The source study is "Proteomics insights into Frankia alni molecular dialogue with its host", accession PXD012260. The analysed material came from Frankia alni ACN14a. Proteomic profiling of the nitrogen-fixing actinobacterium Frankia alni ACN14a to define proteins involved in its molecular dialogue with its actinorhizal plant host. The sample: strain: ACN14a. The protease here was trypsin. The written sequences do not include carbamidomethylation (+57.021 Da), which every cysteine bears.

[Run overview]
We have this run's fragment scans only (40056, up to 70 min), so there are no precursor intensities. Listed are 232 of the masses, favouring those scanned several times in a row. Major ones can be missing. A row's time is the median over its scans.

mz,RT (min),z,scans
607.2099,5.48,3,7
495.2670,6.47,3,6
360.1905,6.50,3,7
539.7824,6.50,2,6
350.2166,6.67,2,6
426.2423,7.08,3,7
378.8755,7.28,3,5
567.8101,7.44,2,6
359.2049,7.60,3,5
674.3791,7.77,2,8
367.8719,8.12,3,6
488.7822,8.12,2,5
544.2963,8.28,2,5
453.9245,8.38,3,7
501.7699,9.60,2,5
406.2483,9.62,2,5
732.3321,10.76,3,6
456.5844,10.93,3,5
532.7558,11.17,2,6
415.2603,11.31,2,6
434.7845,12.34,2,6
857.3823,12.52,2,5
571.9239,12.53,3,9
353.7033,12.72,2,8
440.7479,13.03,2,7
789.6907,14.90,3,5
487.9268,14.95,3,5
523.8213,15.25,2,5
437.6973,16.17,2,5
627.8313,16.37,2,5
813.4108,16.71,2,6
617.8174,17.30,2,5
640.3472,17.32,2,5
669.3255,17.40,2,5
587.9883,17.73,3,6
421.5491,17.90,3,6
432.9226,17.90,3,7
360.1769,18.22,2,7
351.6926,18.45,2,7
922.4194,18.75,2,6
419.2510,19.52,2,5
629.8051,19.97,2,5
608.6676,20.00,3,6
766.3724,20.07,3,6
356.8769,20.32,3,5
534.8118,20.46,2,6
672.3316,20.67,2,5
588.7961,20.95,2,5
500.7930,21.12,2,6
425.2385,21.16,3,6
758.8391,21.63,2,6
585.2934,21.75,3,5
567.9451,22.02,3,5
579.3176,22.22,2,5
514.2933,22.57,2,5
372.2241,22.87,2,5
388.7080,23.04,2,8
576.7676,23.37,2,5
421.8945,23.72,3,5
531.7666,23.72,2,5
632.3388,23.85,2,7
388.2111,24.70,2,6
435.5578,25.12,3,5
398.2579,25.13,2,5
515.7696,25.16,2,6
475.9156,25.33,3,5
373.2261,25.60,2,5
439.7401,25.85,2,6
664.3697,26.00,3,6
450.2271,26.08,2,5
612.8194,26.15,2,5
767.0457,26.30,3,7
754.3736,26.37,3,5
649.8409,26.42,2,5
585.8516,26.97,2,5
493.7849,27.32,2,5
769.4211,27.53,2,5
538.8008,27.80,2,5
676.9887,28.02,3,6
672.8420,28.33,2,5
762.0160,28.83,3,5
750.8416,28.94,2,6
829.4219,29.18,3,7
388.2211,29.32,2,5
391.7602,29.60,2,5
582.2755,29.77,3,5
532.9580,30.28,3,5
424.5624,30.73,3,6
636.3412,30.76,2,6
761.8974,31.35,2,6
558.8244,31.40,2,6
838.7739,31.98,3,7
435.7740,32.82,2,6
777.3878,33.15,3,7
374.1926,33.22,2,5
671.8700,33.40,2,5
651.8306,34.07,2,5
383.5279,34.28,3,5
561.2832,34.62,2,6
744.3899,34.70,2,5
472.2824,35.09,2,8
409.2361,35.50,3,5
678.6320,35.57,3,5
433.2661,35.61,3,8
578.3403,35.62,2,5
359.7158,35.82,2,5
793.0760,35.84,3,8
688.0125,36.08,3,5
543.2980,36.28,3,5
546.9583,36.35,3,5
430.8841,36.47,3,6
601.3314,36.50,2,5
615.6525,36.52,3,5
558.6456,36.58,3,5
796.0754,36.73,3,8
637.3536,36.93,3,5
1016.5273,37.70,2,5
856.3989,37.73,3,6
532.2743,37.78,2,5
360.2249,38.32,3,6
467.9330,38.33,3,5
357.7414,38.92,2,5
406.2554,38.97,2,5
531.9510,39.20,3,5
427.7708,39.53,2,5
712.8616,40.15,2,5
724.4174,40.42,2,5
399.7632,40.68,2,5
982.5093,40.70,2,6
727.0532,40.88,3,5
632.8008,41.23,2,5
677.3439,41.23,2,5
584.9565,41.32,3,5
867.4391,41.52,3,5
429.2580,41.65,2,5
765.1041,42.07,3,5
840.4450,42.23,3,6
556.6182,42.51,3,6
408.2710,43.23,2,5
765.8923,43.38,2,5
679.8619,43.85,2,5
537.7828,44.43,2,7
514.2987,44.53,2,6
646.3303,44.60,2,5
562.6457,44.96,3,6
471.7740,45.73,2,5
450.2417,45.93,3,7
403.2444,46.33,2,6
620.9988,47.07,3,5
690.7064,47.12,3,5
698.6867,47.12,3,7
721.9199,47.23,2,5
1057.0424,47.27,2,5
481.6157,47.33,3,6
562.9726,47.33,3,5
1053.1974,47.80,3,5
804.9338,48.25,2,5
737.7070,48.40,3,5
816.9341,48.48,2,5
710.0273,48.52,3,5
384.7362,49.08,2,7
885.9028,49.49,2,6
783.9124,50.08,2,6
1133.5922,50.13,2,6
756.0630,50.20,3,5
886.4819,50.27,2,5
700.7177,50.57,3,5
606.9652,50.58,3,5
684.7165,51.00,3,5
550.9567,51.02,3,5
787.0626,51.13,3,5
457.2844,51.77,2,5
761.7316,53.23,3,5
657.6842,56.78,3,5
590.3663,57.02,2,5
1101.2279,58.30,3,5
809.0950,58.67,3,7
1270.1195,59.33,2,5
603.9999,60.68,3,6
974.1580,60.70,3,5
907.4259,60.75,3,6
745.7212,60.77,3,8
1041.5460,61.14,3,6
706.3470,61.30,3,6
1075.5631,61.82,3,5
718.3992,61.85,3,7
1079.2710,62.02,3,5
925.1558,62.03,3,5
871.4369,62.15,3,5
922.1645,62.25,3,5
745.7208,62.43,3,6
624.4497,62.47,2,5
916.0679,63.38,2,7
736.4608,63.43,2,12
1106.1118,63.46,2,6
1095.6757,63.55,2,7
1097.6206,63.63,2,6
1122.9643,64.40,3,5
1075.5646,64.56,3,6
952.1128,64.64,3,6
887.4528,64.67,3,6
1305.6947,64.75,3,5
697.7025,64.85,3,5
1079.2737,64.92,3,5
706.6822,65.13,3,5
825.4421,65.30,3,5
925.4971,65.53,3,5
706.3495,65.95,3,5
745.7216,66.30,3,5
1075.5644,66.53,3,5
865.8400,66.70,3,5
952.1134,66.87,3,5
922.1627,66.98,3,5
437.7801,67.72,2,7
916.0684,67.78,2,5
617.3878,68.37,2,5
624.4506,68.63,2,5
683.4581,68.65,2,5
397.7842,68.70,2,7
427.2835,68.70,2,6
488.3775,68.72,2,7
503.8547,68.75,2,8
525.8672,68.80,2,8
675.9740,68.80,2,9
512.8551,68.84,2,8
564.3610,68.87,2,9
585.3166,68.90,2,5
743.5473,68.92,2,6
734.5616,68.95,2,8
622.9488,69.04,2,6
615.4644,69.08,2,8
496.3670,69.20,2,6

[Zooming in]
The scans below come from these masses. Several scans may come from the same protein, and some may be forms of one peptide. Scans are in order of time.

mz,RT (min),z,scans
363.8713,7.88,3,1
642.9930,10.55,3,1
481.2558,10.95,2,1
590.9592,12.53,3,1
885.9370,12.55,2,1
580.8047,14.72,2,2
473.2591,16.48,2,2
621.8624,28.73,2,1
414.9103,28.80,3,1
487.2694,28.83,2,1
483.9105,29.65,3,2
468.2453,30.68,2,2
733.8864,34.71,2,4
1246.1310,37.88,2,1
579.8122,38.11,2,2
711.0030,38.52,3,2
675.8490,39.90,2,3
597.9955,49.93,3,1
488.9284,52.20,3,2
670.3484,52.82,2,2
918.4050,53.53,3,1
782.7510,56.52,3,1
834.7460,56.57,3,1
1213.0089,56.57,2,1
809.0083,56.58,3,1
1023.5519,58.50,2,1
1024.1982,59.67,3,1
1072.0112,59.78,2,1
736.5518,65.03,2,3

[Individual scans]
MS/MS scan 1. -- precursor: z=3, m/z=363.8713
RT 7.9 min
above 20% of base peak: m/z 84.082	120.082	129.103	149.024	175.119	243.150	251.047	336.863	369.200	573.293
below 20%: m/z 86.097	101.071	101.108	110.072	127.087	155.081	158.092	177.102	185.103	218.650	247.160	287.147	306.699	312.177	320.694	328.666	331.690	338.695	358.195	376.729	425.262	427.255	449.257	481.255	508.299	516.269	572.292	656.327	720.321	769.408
Peptide candidates:
#1 KKLM[Oxidation]GFGHR (99%)
Fragment ions: immonium K-NH3 84.082 | immonium L/I 86.097 | a1 101.108 | immonium H 110.072 | immonium F 120.082 | b2 2+ 129.103 | y1-NH3 158.092 | y1 175.119 | y3 2+ 185.103 | y5 2+ 287.147 | y2 312.177 | prec-NH3 3+ 358.195 | y3 369.200 | y8-CH4SO 2+ 449.257 | y8 2+ 481.255 | y4 516.269 | y5 573.293 | y6-CH4SO 656.327 | y6 720.321 | y7-CH4SO 769.408

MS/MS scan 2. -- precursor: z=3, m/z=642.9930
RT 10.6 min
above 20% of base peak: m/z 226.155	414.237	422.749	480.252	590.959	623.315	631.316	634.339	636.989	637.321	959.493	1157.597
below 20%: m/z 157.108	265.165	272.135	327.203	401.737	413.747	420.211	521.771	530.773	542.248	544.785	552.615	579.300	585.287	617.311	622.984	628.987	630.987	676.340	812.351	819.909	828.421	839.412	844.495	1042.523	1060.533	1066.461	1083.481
Peptide candidates:
#1 RDARPAGDEDPYRRPR (60%)
Fragment ions: y1-H2O 157.108 | b2 272.135 | y6-NH3 2+ 414.237 | b8 2+ 420.211 | y6 2+ 422.749 | b10 2+ 542.248 | y8 2+ 544.785 | y14 3+ 552.615 | b5-NH3 579.300 | y15 3+ 590.959 | prec-H2O 3+ 636.989 | prec-NH3 3+ 637.321 | y14-NH3 2+ 819.909 | y14 2+ 828.421 | b8 839.412 | y6 844.495 | b10-NH3 1066.461 | b10 1083.481

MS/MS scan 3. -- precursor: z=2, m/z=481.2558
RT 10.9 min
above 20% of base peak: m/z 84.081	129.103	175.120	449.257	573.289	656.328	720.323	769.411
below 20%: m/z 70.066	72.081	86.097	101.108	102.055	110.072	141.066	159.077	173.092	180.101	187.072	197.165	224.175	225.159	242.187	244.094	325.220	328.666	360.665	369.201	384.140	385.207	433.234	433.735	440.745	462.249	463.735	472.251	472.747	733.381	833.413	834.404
Relative to scan 1, this peptide measures about 128.10 Da lighter. The peaks in common include scan 1's y1, y3, y5 and y6.
Peptide candidates:
#1 KLM[Oxidation]GFGHR (99%)
Fragment ions: immonium K-NH3 84.081 | immonium L/I 86.097 | a1 101.108 | immonium H 110.072 | y1 175.120 | b2-H2O 224.175 | b2-NH3 225.159 | b2 242.187 | y6-CH4SO 2+ 328.666 | y6 2+ 360.665 | y3 369.201 | prec-CH4SO 2+ 449.257 | prec-H2O 2+ 472.251 | prec-NH3 2+ 472.747 | y5 573.289 | y6-CH4SO 656.328 | y6 720.323 | y7-CH4SO 769.411 | y7 833.413

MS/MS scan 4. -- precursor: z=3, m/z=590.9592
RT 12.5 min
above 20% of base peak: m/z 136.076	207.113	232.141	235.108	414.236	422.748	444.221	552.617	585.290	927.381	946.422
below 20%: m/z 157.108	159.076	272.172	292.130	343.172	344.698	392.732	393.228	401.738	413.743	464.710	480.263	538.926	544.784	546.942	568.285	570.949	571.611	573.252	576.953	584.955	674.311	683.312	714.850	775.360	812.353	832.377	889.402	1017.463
Peptide candidates:
#1 DARPAGDEDPYRRPR (90%)
Fragment ions: immonium Y 136.076 | y1-H2O 157.108 | a2 159.076 | y2 272.172 | b3 343.172 | y6-NH3 2+ 414.236 | y6 2+ 422.748 | y7 2+ 480.263 | y8 2+ 544.784 | y14 3+ 552.617 | b6 568.285 | prec-H2O 3+ 584.955 | prec-NH3 3+ 585.290 | b7 683.312 | y12 2+ 714.850 | b8 812.353 | b9 927.381
Probable co-eluting peptide: YAGGGTTEPDGR, 2+, precursor 590.77. Ions: y2 232.141 | b2 235.108 | b3 292.130 | y4 444.221 | y6 674.311 | y7 775.360 | y8 832.377 | y9 889.402 | y10 946.422 | y11 1017.463

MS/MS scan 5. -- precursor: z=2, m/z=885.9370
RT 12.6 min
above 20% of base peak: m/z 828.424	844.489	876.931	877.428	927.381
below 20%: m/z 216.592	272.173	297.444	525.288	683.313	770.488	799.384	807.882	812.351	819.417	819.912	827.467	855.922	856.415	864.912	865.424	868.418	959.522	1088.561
The same neutral mass as scan 4, in a different charge state and at about the same time. The peaks in common include that scan's b7, b8, b9 and y2.
Peptide candidates:
#1 DARPAGDEDPYRRPR (90%)
Fragment ions: y2 272.173 | b7 683.313 | b8 812.351 | y14-H2O 2+ 819.417 | y14-NH3 2+ 819.912 | y6-NH3 827.467 | y14 2+ 828.424 | y6 844.489 | prec-H2O 2+ 876.931 | prec-NH3 2+ 877.428 | b9 927.381 | y7 959.522 | y8 1088.561

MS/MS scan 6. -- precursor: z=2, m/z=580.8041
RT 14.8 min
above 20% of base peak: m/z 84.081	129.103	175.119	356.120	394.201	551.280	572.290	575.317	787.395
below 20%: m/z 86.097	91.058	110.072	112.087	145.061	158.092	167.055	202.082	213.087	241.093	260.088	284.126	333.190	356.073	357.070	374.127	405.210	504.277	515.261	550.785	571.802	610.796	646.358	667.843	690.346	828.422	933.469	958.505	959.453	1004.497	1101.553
Peptide candidates:
#1 RASAEALESAR (99%)
Fragment ions: immonium L/I 86.097 | immonium R-NH3 112.087 | y1-NH3 158.092 | y1 175.119 | y3 333.190 | b5 515.261 | prec-H2O 2+ 571.802 | prec-NH3 2+ 572.290 | y5 575.317 | y6 646.358 | b8 828.422 | y9 933.469 | y10 1004.497

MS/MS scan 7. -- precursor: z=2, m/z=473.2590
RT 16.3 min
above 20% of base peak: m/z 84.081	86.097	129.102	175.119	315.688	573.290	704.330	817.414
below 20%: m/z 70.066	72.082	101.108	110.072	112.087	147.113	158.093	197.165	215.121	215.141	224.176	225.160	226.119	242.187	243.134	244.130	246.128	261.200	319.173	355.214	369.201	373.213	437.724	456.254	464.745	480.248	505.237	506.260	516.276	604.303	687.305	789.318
Compared with scan 3, the neutral mass is about 15.99 Da lighter. Recurring here: scan 3's b2, y1, y3 and y5. Moved by the same mass: that scan's y6 to 704.330, y7 to 817.414.
Peptide candidates:
#1 KLMGFGHR (99%)
Fragment ions: immonium K-NH3 84.081 | immonium L/I 86.097 | a1 101.108 | immonium H 110.072 | immonium R-NH3 112.087 | y1-NH3 158.093 | y1 175.119 | b2-H2O 224.176 | b2-NH3 225.160 | b2 242.187 | b3-H2O 355.214 | y3 369.201 | prec-NH3 2+ 464.745 | y5 573.290 | y6-NH3 687.305 | y6 704.330 | y7 817.414

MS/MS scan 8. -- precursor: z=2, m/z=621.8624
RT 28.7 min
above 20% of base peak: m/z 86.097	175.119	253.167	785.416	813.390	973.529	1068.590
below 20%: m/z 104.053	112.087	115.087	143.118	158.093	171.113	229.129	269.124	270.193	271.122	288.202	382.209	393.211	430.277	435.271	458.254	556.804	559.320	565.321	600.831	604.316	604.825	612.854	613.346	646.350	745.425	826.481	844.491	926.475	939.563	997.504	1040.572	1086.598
Peptide candidates:
#1 IREVVASALER (99%)
Fragment ions: immonium L/I 86.097 | immonium R-NH3 112.087 | y1-NH3 158.093 | y1 175.119 | b2-NH3 253.167 | b2 270.193 | b3-NH3 382.209 | y10-NH3 2+ 556.804 | y10 2+ 565.321 | prec-H2O 2+ 612.854 | prec-NH3 2+ 613.346 | y6 646.350 | y7 745.425 | b8 826.481 | y8 844.491 | b9 939.563 | y9 973.529
Probable co-eluting peptide: GLMRPEEIAAR, 2+, precursor 621.84. Ions: b2 171.113 | y4 430.277 | b4 458.254 | y5 559.320 | y7 785.416 | b7 813.390 | b8 926.475

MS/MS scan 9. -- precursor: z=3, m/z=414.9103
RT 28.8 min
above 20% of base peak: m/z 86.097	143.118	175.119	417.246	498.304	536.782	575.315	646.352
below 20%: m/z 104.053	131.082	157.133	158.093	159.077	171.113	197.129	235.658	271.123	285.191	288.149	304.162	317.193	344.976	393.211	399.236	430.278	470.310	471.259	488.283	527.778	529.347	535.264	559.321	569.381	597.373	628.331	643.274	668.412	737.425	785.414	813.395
Peptide candidates:
#1 IREVVASALER (99%)
Fragment ions: immonium L/I 86.097 | int(AS-CO) 131.082 | y1-NH3 158.093 | int(AS) 159.077 | y1 175.119 | y2 304.162 | b3 399.236 | y3 417.246 | a4 470.310 | y4-NH3 471.259 | y4 488.283 | b4 498.304 | a5 569.381 | y5 575.315 | b5 597.373 | y6 646.352 | b6 668.412 | b7-H2O 737.425
Probable co-eluting peptide: GLMRPEEIAAR, 3+, precursor 414.89. Ions: b2 171.113 | y3 317.193 | y4 430.278 | y5 559.321 | y7 785.414 | b7 813.395

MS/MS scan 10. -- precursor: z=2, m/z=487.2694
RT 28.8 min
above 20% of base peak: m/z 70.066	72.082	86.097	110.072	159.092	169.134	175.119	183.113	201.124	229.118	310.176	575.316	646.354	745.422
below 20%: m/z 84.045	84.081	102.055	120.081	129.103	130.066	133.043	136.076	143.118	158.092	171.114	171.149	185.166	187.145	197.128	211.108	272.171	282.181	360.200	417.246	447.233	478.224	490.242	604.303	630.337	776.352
Relative to scan 9, the neutral mass is about 269.18 Da lighter. Shared peaks include that scan's y1, y3, y5 and y6. Shifted by that mass: that scan's b4 to 229.118 (b2 here).
Peptide candidates:
#1 EVVASALER (99%)
Fragment ions: immonium V 72.082 | immonium E-H2O 84.045 | immonium L/I 86.097 | a1 102.055 | int(VA-CO) 143.118 | y1-NH3 158.092 | int(VA) 171.114 | y1 175.119 | a2 201.124 | b2-H2O 211.108 | b2 229.118 | b3-H2O 310.176 | y3 417.246 | y5 575.316 | y6 646.354 | y7 745.422

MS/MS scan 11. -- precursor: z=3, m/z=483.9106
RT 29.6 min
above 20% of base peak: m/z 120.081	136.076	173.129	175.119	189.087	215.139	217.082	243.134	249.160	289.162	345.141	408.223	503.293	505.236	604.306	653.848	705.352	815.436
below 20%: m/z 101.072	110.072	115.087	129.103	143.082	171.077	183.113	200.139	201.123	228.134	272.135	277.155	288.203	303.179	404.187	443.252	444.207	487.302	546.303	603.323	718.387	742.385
Peptide candidates:
#1 SEQVSTLTVTDNR (99%)
Fragment ions: immonium Q 101.072 | int(TV-CO) 173.129 | y1 175.119 | int(TV-H2O) 183.113 | a2 189.087 | int(QV-CO) 200.139 | int(TV) 201.123 | int(TL) 215.139 | b2 217.082 | int(QV) 228.134 | y2-NH3 272.135 | y2 289.162 | b3 345.141 | y3 404.187 | b4 444.207 | y4 505.236 | y5 604.306 | y6 705.352

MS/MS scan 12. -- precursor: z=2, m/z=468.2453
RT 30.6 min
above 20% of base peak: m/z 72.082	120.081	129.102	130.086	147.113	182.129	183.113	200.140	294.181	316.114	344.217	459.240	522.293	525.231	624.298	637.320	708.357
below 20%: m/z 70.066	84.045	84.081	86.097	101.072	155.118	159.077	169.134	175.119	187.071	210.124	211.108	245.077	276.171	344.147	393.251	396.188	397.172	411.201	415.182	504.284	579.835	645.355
Peptide candidates:
#1 QVADEVFK (99%)
Fragment ions: immonium V 72.082 | immonium E-H2O 84.045 | immonium K-NH3 84.081 | a1 101.072 | immonium F 120.081 | y1-H2O 129.102 | y1-NH3 130.086 | y1 147.113 | int(AD-CO) 159.077 | int(AD) 187.071 | a2 200.140 | b2-H2O 210.124 | b2-NH3 211.108 | int(DE) 245.077 | y2-H2O 276.171 | y2 294.181 | int(ADE) 316.114 | int(DEV) 344.147 | y3 393.251 | b4-H2O 396.188 | b4-NH3 397.172 | int(VADE) 415.182 | prec-H2O 2+ 459.240 | y4-H2O 504.284 | y4 522.293 | b5-H2O 525.231 | b6-H2O 624.298 | y5 637.320 | y6 708.357

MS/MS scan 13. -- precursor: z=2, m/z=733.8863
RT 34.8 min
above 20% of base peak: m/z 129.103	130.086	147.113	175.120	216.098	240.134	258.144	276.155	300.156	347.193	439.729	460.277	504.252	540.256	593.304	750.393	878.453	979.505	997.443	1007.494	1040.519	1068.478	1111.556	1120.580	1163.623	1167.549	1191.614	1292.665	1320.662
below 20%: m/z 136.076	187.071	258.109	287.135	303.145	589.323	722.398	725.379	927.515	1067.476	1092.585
Peptide candidates:
#1 YRGYPIQELAEK (99%)
Fragment ions: y1-H2O 129.103 | y1-NH3 130.086 | immonium Y 136.076 | y1 147.113 | int(QE) 258.109 | y2-H2O 258.144 | y2 276.155 | b2-NH3 303.145 | y3 347.193 | b7 2+ 439.729 | y4 460.277 | b8 2+ 504.252 | b4 540.256 | y5 589.323 | a6 722.398 | prec-NH3 2+ 725.379 | b6 750.393 | b7 878.453 | y8 927.515 | a8 979.505 | b8 1007.494 | a9 1092.585 | b9 1120.580 | a10 1163.623 | b10 1191.614 | a11 1292.665 | b11 1320.662
Probable co-eluting peptide: SQAAAYNGLPTYGR, 2+, precursor 734.86. Ions: y1 175.120 | b2 216.098 | b3 287.135 | y5 593.304 | y9 1040.519 | y10 1111.556

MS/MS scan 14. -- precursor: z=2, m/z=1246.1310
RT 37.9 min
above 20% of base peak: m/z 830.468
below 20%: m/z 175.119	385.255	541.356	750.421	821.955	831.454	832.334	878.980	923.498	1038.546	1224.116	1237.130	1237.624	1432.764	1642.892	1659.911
Peptide candidates:
#1 GATADTEADPIAAQAAQAAPERPLR (90%)
Fragment ions: y1 175.119 | y3 385.255 | y4 541.356 | y6-NH3 750.421 | y16-NH3 2+ 821.955 | y16 2+ 830.468 | b9 832.334 | y17-H2O 2+ 878.980 | y18 2+ 923.498 | y20 2+ 1038.546 | prec-H2O 2+ 1237.130 | prec-NH3 2+ 1237.624 | y14-NH3 1432.764 | y16-NH3 1642.892 | y16 1659.911

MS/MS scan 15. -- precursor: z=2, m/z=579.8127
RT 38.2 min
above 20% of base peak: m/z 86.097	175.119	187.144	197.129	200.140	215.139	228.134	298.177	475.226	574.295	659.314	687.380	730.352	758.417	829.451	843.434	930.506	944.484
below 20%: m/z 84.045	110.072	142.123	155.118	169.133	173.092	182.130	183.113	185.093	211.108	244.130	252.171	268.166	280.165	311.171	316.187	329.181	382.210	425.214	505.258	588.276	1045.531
Peptide candidates:
#1 ITTLAAYSYR (99%)
Fragment ions: immonium L/I 86.097 | y1 175.119 | a2 187.144 | b2-H2O 197.129 | b2 215.139 | b3-H2O 298.177 | b3 316.187 | y3 425.214 | y4 588.276 | y5 659.314 | y6 730.352 | y7 843.434 | y8 944.484 | y9 1045.531

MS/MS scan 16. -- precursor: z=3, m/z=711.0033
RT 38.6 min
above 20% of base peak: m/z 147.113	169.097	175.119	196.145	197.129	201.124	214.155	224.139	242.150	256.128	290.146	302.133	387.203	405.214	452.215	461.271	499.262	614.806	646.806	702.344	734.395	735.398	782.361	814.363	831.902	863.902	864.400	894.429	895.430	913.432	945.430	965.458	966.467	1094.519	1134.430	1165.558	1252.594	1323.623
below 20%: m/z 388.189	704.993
Peptide candidates:
#1 QLYVGYDQRPYVPM[Oxidation]DDR (90%)
Fragment ions: y1 175.119 | a2 214.155 | b2-H2O 224.139 | b2 242.150 | y2 290.146 | b3-H2O 387.203 | b3-NH3 388.189 | b3 405.214 | y10-CH4SO 2+ 614.806 | y10 2+ 646.806 | prec-H2O 3+ 704.993 | y13-CH4SO 2+ 782.361 | y13 2+ 814.363 | y15-CH4SO 2+ 913.432 | y15 2+ 945.430

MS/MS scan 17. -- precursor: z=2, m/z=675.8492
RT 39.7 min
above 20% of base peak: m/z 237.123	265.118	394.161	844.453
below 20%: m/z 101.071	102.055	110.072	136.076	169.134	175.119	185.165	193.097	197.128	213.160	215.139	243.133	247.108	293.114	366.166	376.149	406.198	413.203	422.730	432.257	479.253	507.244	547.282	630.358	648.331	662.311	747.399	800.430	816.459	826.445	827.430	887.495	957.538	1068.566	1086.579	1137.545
Peptide candidates:
#1 TYEIPVTDGTVR (99%)
Fragment ions: immonium E 102.055 | immonium Y 136.076 | int(PV-CO) 169.134 | y1 175.119 | int(PV) 197.128 | int(EI-CO) 215.139 | a2 237.123 | int(EI) 243.133 | b2-H2O 247.108 | b2 265.118 | int(YE) 293.114 | a3 366.166 | b3-H2O 376.149 | b3 394.161 | int(YEI) 406.198 | int(PVTD) 413.203 | y8 2+ 422.730 | y4 432.257 | a4 479.253 | b4 507.244 | y5 547.282 | y6 648.331 | y7 747.399 | y8-H2O 826.445 | y8-NH3 827.430 | y8 844.453 | y9 957.538 | y10-H2O 1068.566 | y10 1086.579

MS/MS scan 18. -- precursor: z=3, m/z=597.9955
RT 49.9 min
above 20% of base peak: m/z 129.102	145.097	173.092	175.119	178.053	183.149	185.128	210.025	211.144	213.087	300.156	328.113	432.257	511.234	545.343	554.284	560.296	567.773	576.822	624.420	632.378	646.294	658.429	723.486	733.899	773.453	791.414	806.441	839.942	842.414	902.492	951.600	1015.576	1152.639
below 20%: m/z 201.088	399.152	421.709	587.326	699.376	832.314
Peptide candidates:
#1 LPDDAKHLEDLISVAR (90%)
Fragment ions: y1 175.119 | a2 183.149 | b2 211.144 | int(PD) 213.087 | int(PDD) 328.113 | int(PDDA) 399.152 | y4 432.257 | y5 545.343 | y15 3+ 560.296 | b10 2+ 567.773 | y10 2+ 576.822 | y6 658.429 | y13 2+ 733.899 | y7 773.453 | y14 2+ 791.414 | y15 2+ 839.942 | y8 902.492 | y9 1015.576 | y10 1152.639

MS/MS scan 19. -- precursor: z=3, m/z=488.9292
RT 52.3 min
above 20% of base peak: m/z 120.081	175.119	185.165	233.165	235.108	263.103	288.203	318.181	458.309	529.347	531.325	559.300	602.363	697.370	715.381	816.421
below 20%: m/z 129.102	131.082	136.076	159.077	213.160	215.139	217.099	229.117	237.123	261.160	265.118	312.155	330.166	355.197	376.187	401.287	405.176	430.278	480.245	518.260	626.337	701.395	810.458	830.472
Peptide candidates:
#1 SAITYIDGDAGILR (99%)
Fragment ions: a2 131.082 | immonium Y 136.076 | b2 159.077 | y1 175.119 | y2 288.203 | b4-H2O 355.197 | y3 401.287 | y4 458.309 | b5-H2O 518.260 | y5 529.347 | y7 701.395 | y8 816.421

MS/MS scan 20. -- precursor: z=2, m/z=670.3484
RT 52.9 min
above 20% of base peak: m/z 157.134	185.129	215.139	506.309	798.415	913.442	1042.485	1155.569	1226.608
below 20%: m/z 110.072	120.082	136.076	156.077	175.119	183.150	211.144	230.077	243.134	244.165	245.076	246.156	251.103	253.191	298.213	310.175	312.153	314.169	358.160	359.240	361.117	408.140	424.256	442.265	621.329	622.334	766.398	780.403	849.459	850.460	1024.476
Peptide candidates:
#1 IALEDEYFIAR (99%)
Fragment ions: immonium F 120.082 | immonium Y 136.076 | a2 157.134 | y1 175.119 | b2 185.129 | int(LE-CO) 215.139 | int(LE) 243.134 | int(ED) 245.076 | y2 246.156 | b3 298.213 | int(ALE) 314.169 | int(LED) 358.160 | y3 359.240 | int(DEY) 408.140 | y4 506.309 | y6-H2O 780.403 | y6 798.415 | y7 913.442 | y8-H2O 1024.476 | y8 1042.485 | y9 1155.569 | y10 1226.608

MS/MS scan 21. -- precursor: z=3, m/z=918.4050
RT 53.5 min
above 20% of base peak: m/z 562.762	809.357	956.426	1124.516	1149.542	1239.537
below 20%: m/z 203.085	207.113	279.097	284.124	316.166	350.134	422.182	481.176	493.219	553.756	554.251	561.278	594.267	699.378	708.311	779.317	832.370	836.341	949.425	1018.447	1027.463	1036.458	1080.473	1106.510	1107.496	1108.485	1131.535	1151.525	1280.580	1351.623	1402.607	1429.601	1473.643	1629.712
Peptide candidates:
#1 SIKTGDDDFGLMAYDPAFTNTASCR (90%)
Fragment ions: int(MA) 203.085 | int(YD) 279.097 | int(DPA) 284.124 | int(PAF) 316.166 | int(AYD) 350.134 | y3 422.182 | int(MAYD) 481.176 | y4 493.219 | y10-H2O 2+ 553.756 | y10-NH3 2+ 554.251 | y10 2+ 562.762 | y5 594.267 | y6 708.311 | y7 809.357 | b8 832.370 | y8 956.426 | b10-H2O 1018.447 | y9 1027.463 | b10 1036.458 | y10-H2O 1106.510 | y10-NH3 1107.496 | y10 1124.516 | b11-H2O 1131.535 | b11 1149.542 | y11 1239.537 | b12 1280.580 | b13 1351.623 | y12 1402.607 | y13 1473.643 | b15 1629.712

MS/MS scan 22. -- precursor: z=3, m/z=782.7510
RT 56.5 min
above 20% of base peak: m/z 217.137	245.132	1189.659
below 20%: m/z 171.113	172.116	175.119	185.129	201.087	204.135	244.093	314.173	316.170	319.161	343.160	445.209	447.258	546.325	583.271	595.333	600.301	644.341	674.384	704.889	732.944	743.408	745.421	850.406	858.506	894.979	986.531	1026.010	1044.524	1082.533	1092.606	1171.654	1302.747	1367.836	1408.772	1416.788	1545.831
Peptide candidates:
#1 MLAEIGSVENIPSFIAQVKDGK (99%)
Fragment ions: int(IG) 171.113 | int(LA) 185.129 | int(AE) 201.087 | y2 204.135 | a2 217.137 | int(EN) 244.093 | b2 245.132 | int(LAE) 314.173 | b3 316.170 | y3 319.161 | int(VEN) 343.160 | b4 445.209 | y4 447.258 | y5 546.325 | y11 2+ 595.333 | int(PSFIAQ) 644.341 | y6 674.384 | y7 745.421 | y8 858.506 | y17 2+ 894.979 | y10 1092.606 | y11-H2O 1171.654 | y11 1189.659 | y12 1302.747 | y13 1416.788 | y14 1545.831

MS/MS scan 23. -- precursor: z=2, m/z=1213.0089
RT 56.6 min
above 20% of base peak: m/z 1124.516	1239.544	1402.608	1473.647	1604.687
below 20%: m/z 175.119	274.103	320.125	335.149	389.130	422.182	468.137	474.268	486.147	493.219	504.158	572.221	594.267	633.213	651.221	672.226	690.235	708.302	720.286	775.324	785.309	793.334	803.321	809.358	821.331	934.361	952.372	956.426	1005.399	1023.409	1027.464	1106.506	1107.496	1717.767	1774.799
Relative to scan 21, this peptide measures about 328.19 Da lighter. Shared peaks include scan 21's y5, y7, y8, y9, y10, y11, y12 and y13. Moved by the same mass: scan 21's b12 to 952.372 (b9 here).
Peptide candidates:
#1 TGDDDFGLMAYDPAFTNTASCR (99%)
Fragment ions: y1 175.119 | b3 274.103 | int(DFG) 320.125 | y2 335.149 | b4 389.130 | y3 422.182 | b5-H2O 486.147 | y4 493.219 | b5 504.158 | y5 594.267 | b6-H2O 633.213 | b6 651.221 | b7-H2O 690.235 | a8 793.334 | b8-H2O 803.321 | y7 809.358 | b8 821.331 | b9-H2O 934.361 | b9 952.372 | y8 956.426 | b10-H2O 1005.399 | b10 1023.409 | y9 1027.464 | y10-H2O 1106.506 | y10-NH3 1107.496 | y10 1124.516 | y11 1239.544 | y12 1402.608 | y13 1473.647 | y14 1604.687 | y15 1717.767 | y16 1774.799

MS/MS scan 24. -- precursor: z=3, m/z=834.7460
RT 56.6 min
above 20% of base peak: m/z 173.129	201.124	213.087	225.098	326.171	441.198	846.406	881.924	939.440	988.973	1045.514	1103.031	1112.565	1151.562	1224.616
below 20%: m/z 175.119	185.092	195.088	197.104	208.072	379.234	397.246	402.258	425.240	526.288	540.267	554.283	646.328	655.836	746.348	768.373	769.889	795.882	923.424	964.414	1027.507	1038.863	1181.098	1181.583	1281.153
Peptide candidates:
#1 VTPDLVDATVFYTVYGDEDARR (99%)
Fragment ions: a2 173.129 | y1 175.119 | int(PD-CO) 185.092 | b2 201.124 | int(PD) 213.087 | int(PDL) 326.171 | y3 402.258 | int(PDLV) 425.240 | b5 526.288 | int(PDLVD) 540.267 | y5 646.328 | y12 2+ 746.348 | y13 2+ 795.882 | y14 2+ 846.406 | y15 2+ 881.924 | y16 2+ 939.440 | y8-NH3 964.414 | y17 2+ 988.973 | y18 2+ 1045.514 | y19 2+ 1103.031 | y20 2+ 1151.562

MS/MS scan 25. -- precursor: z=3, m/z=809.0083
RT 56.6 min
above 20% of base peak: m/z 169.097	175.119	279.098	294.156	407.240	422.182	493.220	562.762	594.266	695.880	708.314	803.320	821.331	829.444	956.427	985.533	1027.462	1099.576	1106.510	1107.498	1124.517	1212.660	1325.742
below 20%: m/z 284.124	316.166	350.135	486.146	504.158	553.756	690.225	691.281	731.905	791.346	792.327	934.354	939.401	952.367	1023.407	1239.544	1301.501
Same neutral mass as scan 23, in a different charge state and at about the same time. Shared peaks include that scan's y1, y3, y4, y5, y8, y9, y10 and y11.
Peptide candidates:
#1 TGDDDFGLMAYDPAFTNTASCR (99%)
Fragment ions: int(PA) 169.097 | y1 175.119 | int(YD) 279.098 | int(DPA) 284.124 | int(PAF) 316.166 | int(AYD) 350.135 | y3 422.182 | b5-H2O 486.146 | y4 493.220 | b5 504.158 | y10-H2O 2+ 553.756 | y10 2+ 562.762 | y5 594.266 | y6-NH3 691.281 | y6 708.314 | y7-H2O 791.346 | y7-NH3 792.327 | b8 821.331 | b9-H2O 934.354 | y8-NH3 939.401 | b9 952.367 | y8 956.427 | b10 1023.407 | y9 1027.462 | y10-H2O 1106.510 | y10-NH3 1107.498 | y10 1124.517 | y11 1239.544 | b12 1301.501

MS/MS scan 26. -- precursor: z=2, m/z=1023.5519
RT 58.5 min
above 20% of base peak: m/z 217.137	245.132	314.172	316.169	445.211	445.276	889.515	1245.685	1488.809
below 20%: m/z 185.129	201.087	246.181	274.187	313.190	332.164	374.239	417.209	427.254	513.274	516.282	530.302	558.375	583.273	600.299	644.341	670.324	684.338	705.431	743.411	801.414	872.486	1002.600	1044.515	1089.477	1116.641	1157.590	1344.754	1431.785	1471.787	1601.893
Compared with scan 22, the neutral mass is about 300.14 Da lighter. Shared peaks include that scan's b2, b3 and b4. Moved by the same mass: that scan's y5 to 246.181 (y2 here), y6 to 374.239 (y3 here), y7 to 445.276 (y4 here), y11 to 889.515 (y8 here), y12 to 1002.600 (y9 here).
Peptide candidates:
#1 MLAEIGSVENIPSFIAQVK (99%)
Fragment ions: int(LA) 185.129 | int(AE) 201.087 | a2 217.137 | b2 245.132 | y2 246.181 | int(LAE) 314.172 | b3 316.169 | y3 374.239 | int(LAEI) 427.254 | b4 445.211 | y4 445.276 | int(PSFIA) 516.282 | int(PSFIAQ) 644.341 | b7-H2O 684.338 | y6 705.431 | b8 801.414 | y8-NH3 872.486 | y8 889.515 | y9 1002.600 | y10 1116.641 | b11 1157.590 | y11 1245.685 | y12 1344.754 | y13 1431.785 | y14-NH3 1471.787 | y14 1488.809 | y15 1601.893

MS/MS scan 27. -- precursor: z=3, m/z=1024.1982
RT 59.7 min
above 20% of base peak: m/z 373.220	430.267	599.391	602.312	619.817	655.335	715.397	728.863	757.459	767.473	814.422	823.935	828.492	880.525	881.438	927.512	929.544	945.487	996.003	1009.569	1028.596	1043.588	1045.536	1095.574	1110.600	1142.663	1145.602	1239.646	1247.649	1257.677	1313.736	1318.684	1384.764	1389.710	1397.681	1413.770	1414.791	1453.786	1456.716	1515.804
Peptide candidates: unassigned

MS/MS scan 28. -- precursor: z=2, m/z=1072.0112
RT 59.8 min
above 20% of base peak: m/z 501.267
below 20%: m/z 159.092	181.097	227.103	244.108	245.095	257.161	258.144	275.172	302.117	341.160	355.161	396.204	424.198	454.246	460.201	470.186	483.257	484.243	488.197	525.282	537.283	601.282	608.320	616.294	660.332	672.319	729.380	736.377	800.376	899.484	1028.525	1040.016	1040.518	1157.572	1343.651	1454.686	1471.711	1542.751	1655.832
Peptide candidates:
#1 M[Oxidation]PGWLAQWEEGLLDPEQK (99%)
Fragment ions: immonium W 159.092 | b2-CH4SO 181.097 | int(PE) 227.103 | int(GW) 244.108 | b2 245.095 | y2-H2O 257.161 | y2-NH3 258.144 | y2 275.172 | b3 302.117 | int(PGW) 341.160 | int(PEQ) 355.161 | b4-CH4SO 424.198 | int(PGWL) 454.246 | a4 460.201 | b4-H2O 470.186 | y4-H2O 483.257 | y4-NH3 484.243 | b4 488.197 | y4 501.267 | int(PGWLA) 525.282 | b5-CH4SO 537.283 | b5 601.282 | b6-CH4SO 608.320 | y5 616.294 | b6 672.319 | y6 729.380 | b7-CH4SO 736.377 | b7 800.376 | y8 899.484 | y9 1028.525 | prec-CH4SO 2+ 1040.016 | prec-CH4SO 2+ isotope 1040.518 | y10 1157.572 | y11 1343.651 | y12-NH3 1454.686 | y12 1471.711 | y13 1542.751 | y14 1655.832

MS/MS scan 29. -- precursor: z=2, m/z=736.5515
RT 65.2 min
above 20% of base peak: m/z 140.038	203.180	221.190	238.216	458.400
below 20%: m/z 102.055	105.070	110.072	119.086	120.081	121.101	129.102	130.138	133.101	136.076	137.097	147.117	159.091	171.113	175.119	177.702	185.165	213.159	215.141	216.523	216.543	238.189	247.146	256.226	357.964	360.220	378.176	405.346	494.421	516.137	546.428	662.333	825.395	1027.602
Peptide candidates: not identified

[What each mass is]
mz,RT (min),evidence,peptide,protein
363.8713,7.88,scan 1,KKLM[Oxidation]GFGHR,gltA
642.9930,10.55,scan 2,RDARPAGDEDPYRRPR (uncertain),"rbfA, if the peptide is right"
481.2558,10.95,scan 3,KLM[Oxidation]GFGHR,gltA
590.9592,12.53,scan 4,DARPAGDEDPYRRPR,rbfA
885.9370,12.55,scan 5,DARPAGDEDPYRRPR,rbfA
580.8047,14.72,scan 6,RASAEALESAR,rbfA
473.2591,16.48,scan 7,KLMGFGHR,gltA
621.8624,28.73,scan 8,IREVVASALER,rbfA
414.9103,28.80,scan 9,IREVVASALER,rbfA
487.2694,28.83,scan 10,EVVASALER,rbfA
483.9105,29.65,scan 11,SEQVSTLTVTDNR,gltA
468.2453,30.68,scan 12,QVADEVFK,gltA
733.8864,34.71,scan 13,YRGYPIQELAEK,gltA
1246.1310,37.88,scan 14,GATADTEADPIAAQAAQAAPERPLR,gltA
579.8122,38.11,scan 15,ITTLAAYSYR,gltA
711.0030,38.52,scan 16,QLYVGYDQRPYVPM[Oxidation]DDR,gltA
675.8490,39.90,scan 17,TYEIPVTDGTVR,gltA
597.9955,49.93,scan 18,LPDDAKHLEDLISVAR,rbfA
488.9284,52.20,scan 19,SAITYIDGDAGILR,gltA
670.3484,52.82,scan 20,IALEDEYFIAR,gltA
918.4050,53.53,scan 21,SIKTGDDDFGLMAYDPAFTNTASCR,gltA
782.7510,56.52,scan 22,MLAEIGSVENIPSFIAQVKDGK,gltA
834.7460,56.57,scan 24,VTPDLVDATVFYTVYGDEDARR,rbfA
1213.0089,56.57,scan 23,TGDDDFGLMAYDPAFTNTASCR,gltA
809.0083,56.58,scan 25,TGDDDFGLMAYDPAFTNTASCR,gltA
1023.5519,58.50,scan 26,MLAEIGSVENIPSFIAQVK,gltA
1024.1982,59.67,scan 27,not assigned,-
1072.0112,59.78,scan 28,M[Oxidation]PGWLAQWEEGLLDPEQK,gltA
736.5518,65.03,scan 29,not assigned,-

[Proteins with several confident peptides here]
- Scans 1, 3, 7, 11, 12, 13, 14, 15, 16, 17, 19, 20, 21, 22, 23, 25, 26 and 28: 16 peptides of Citrate synthase (gltA, Q0RUE9). These scans cover residues 2-14, 18-29, 35-85, 174-183, 280-310, 324-331, 348-358, 391-408 and 414-455 of its 455 residues.
- Scans 4, 5, 6, 8, 9, 10, 18 and 24: 6 peptides of Ribosome-binding factor A (rbfA, Q0RDS6). These scans cover residues 14-24, 41-72, 98-113 and 125-139 of its 203 residues. Scan 2 may belong here too.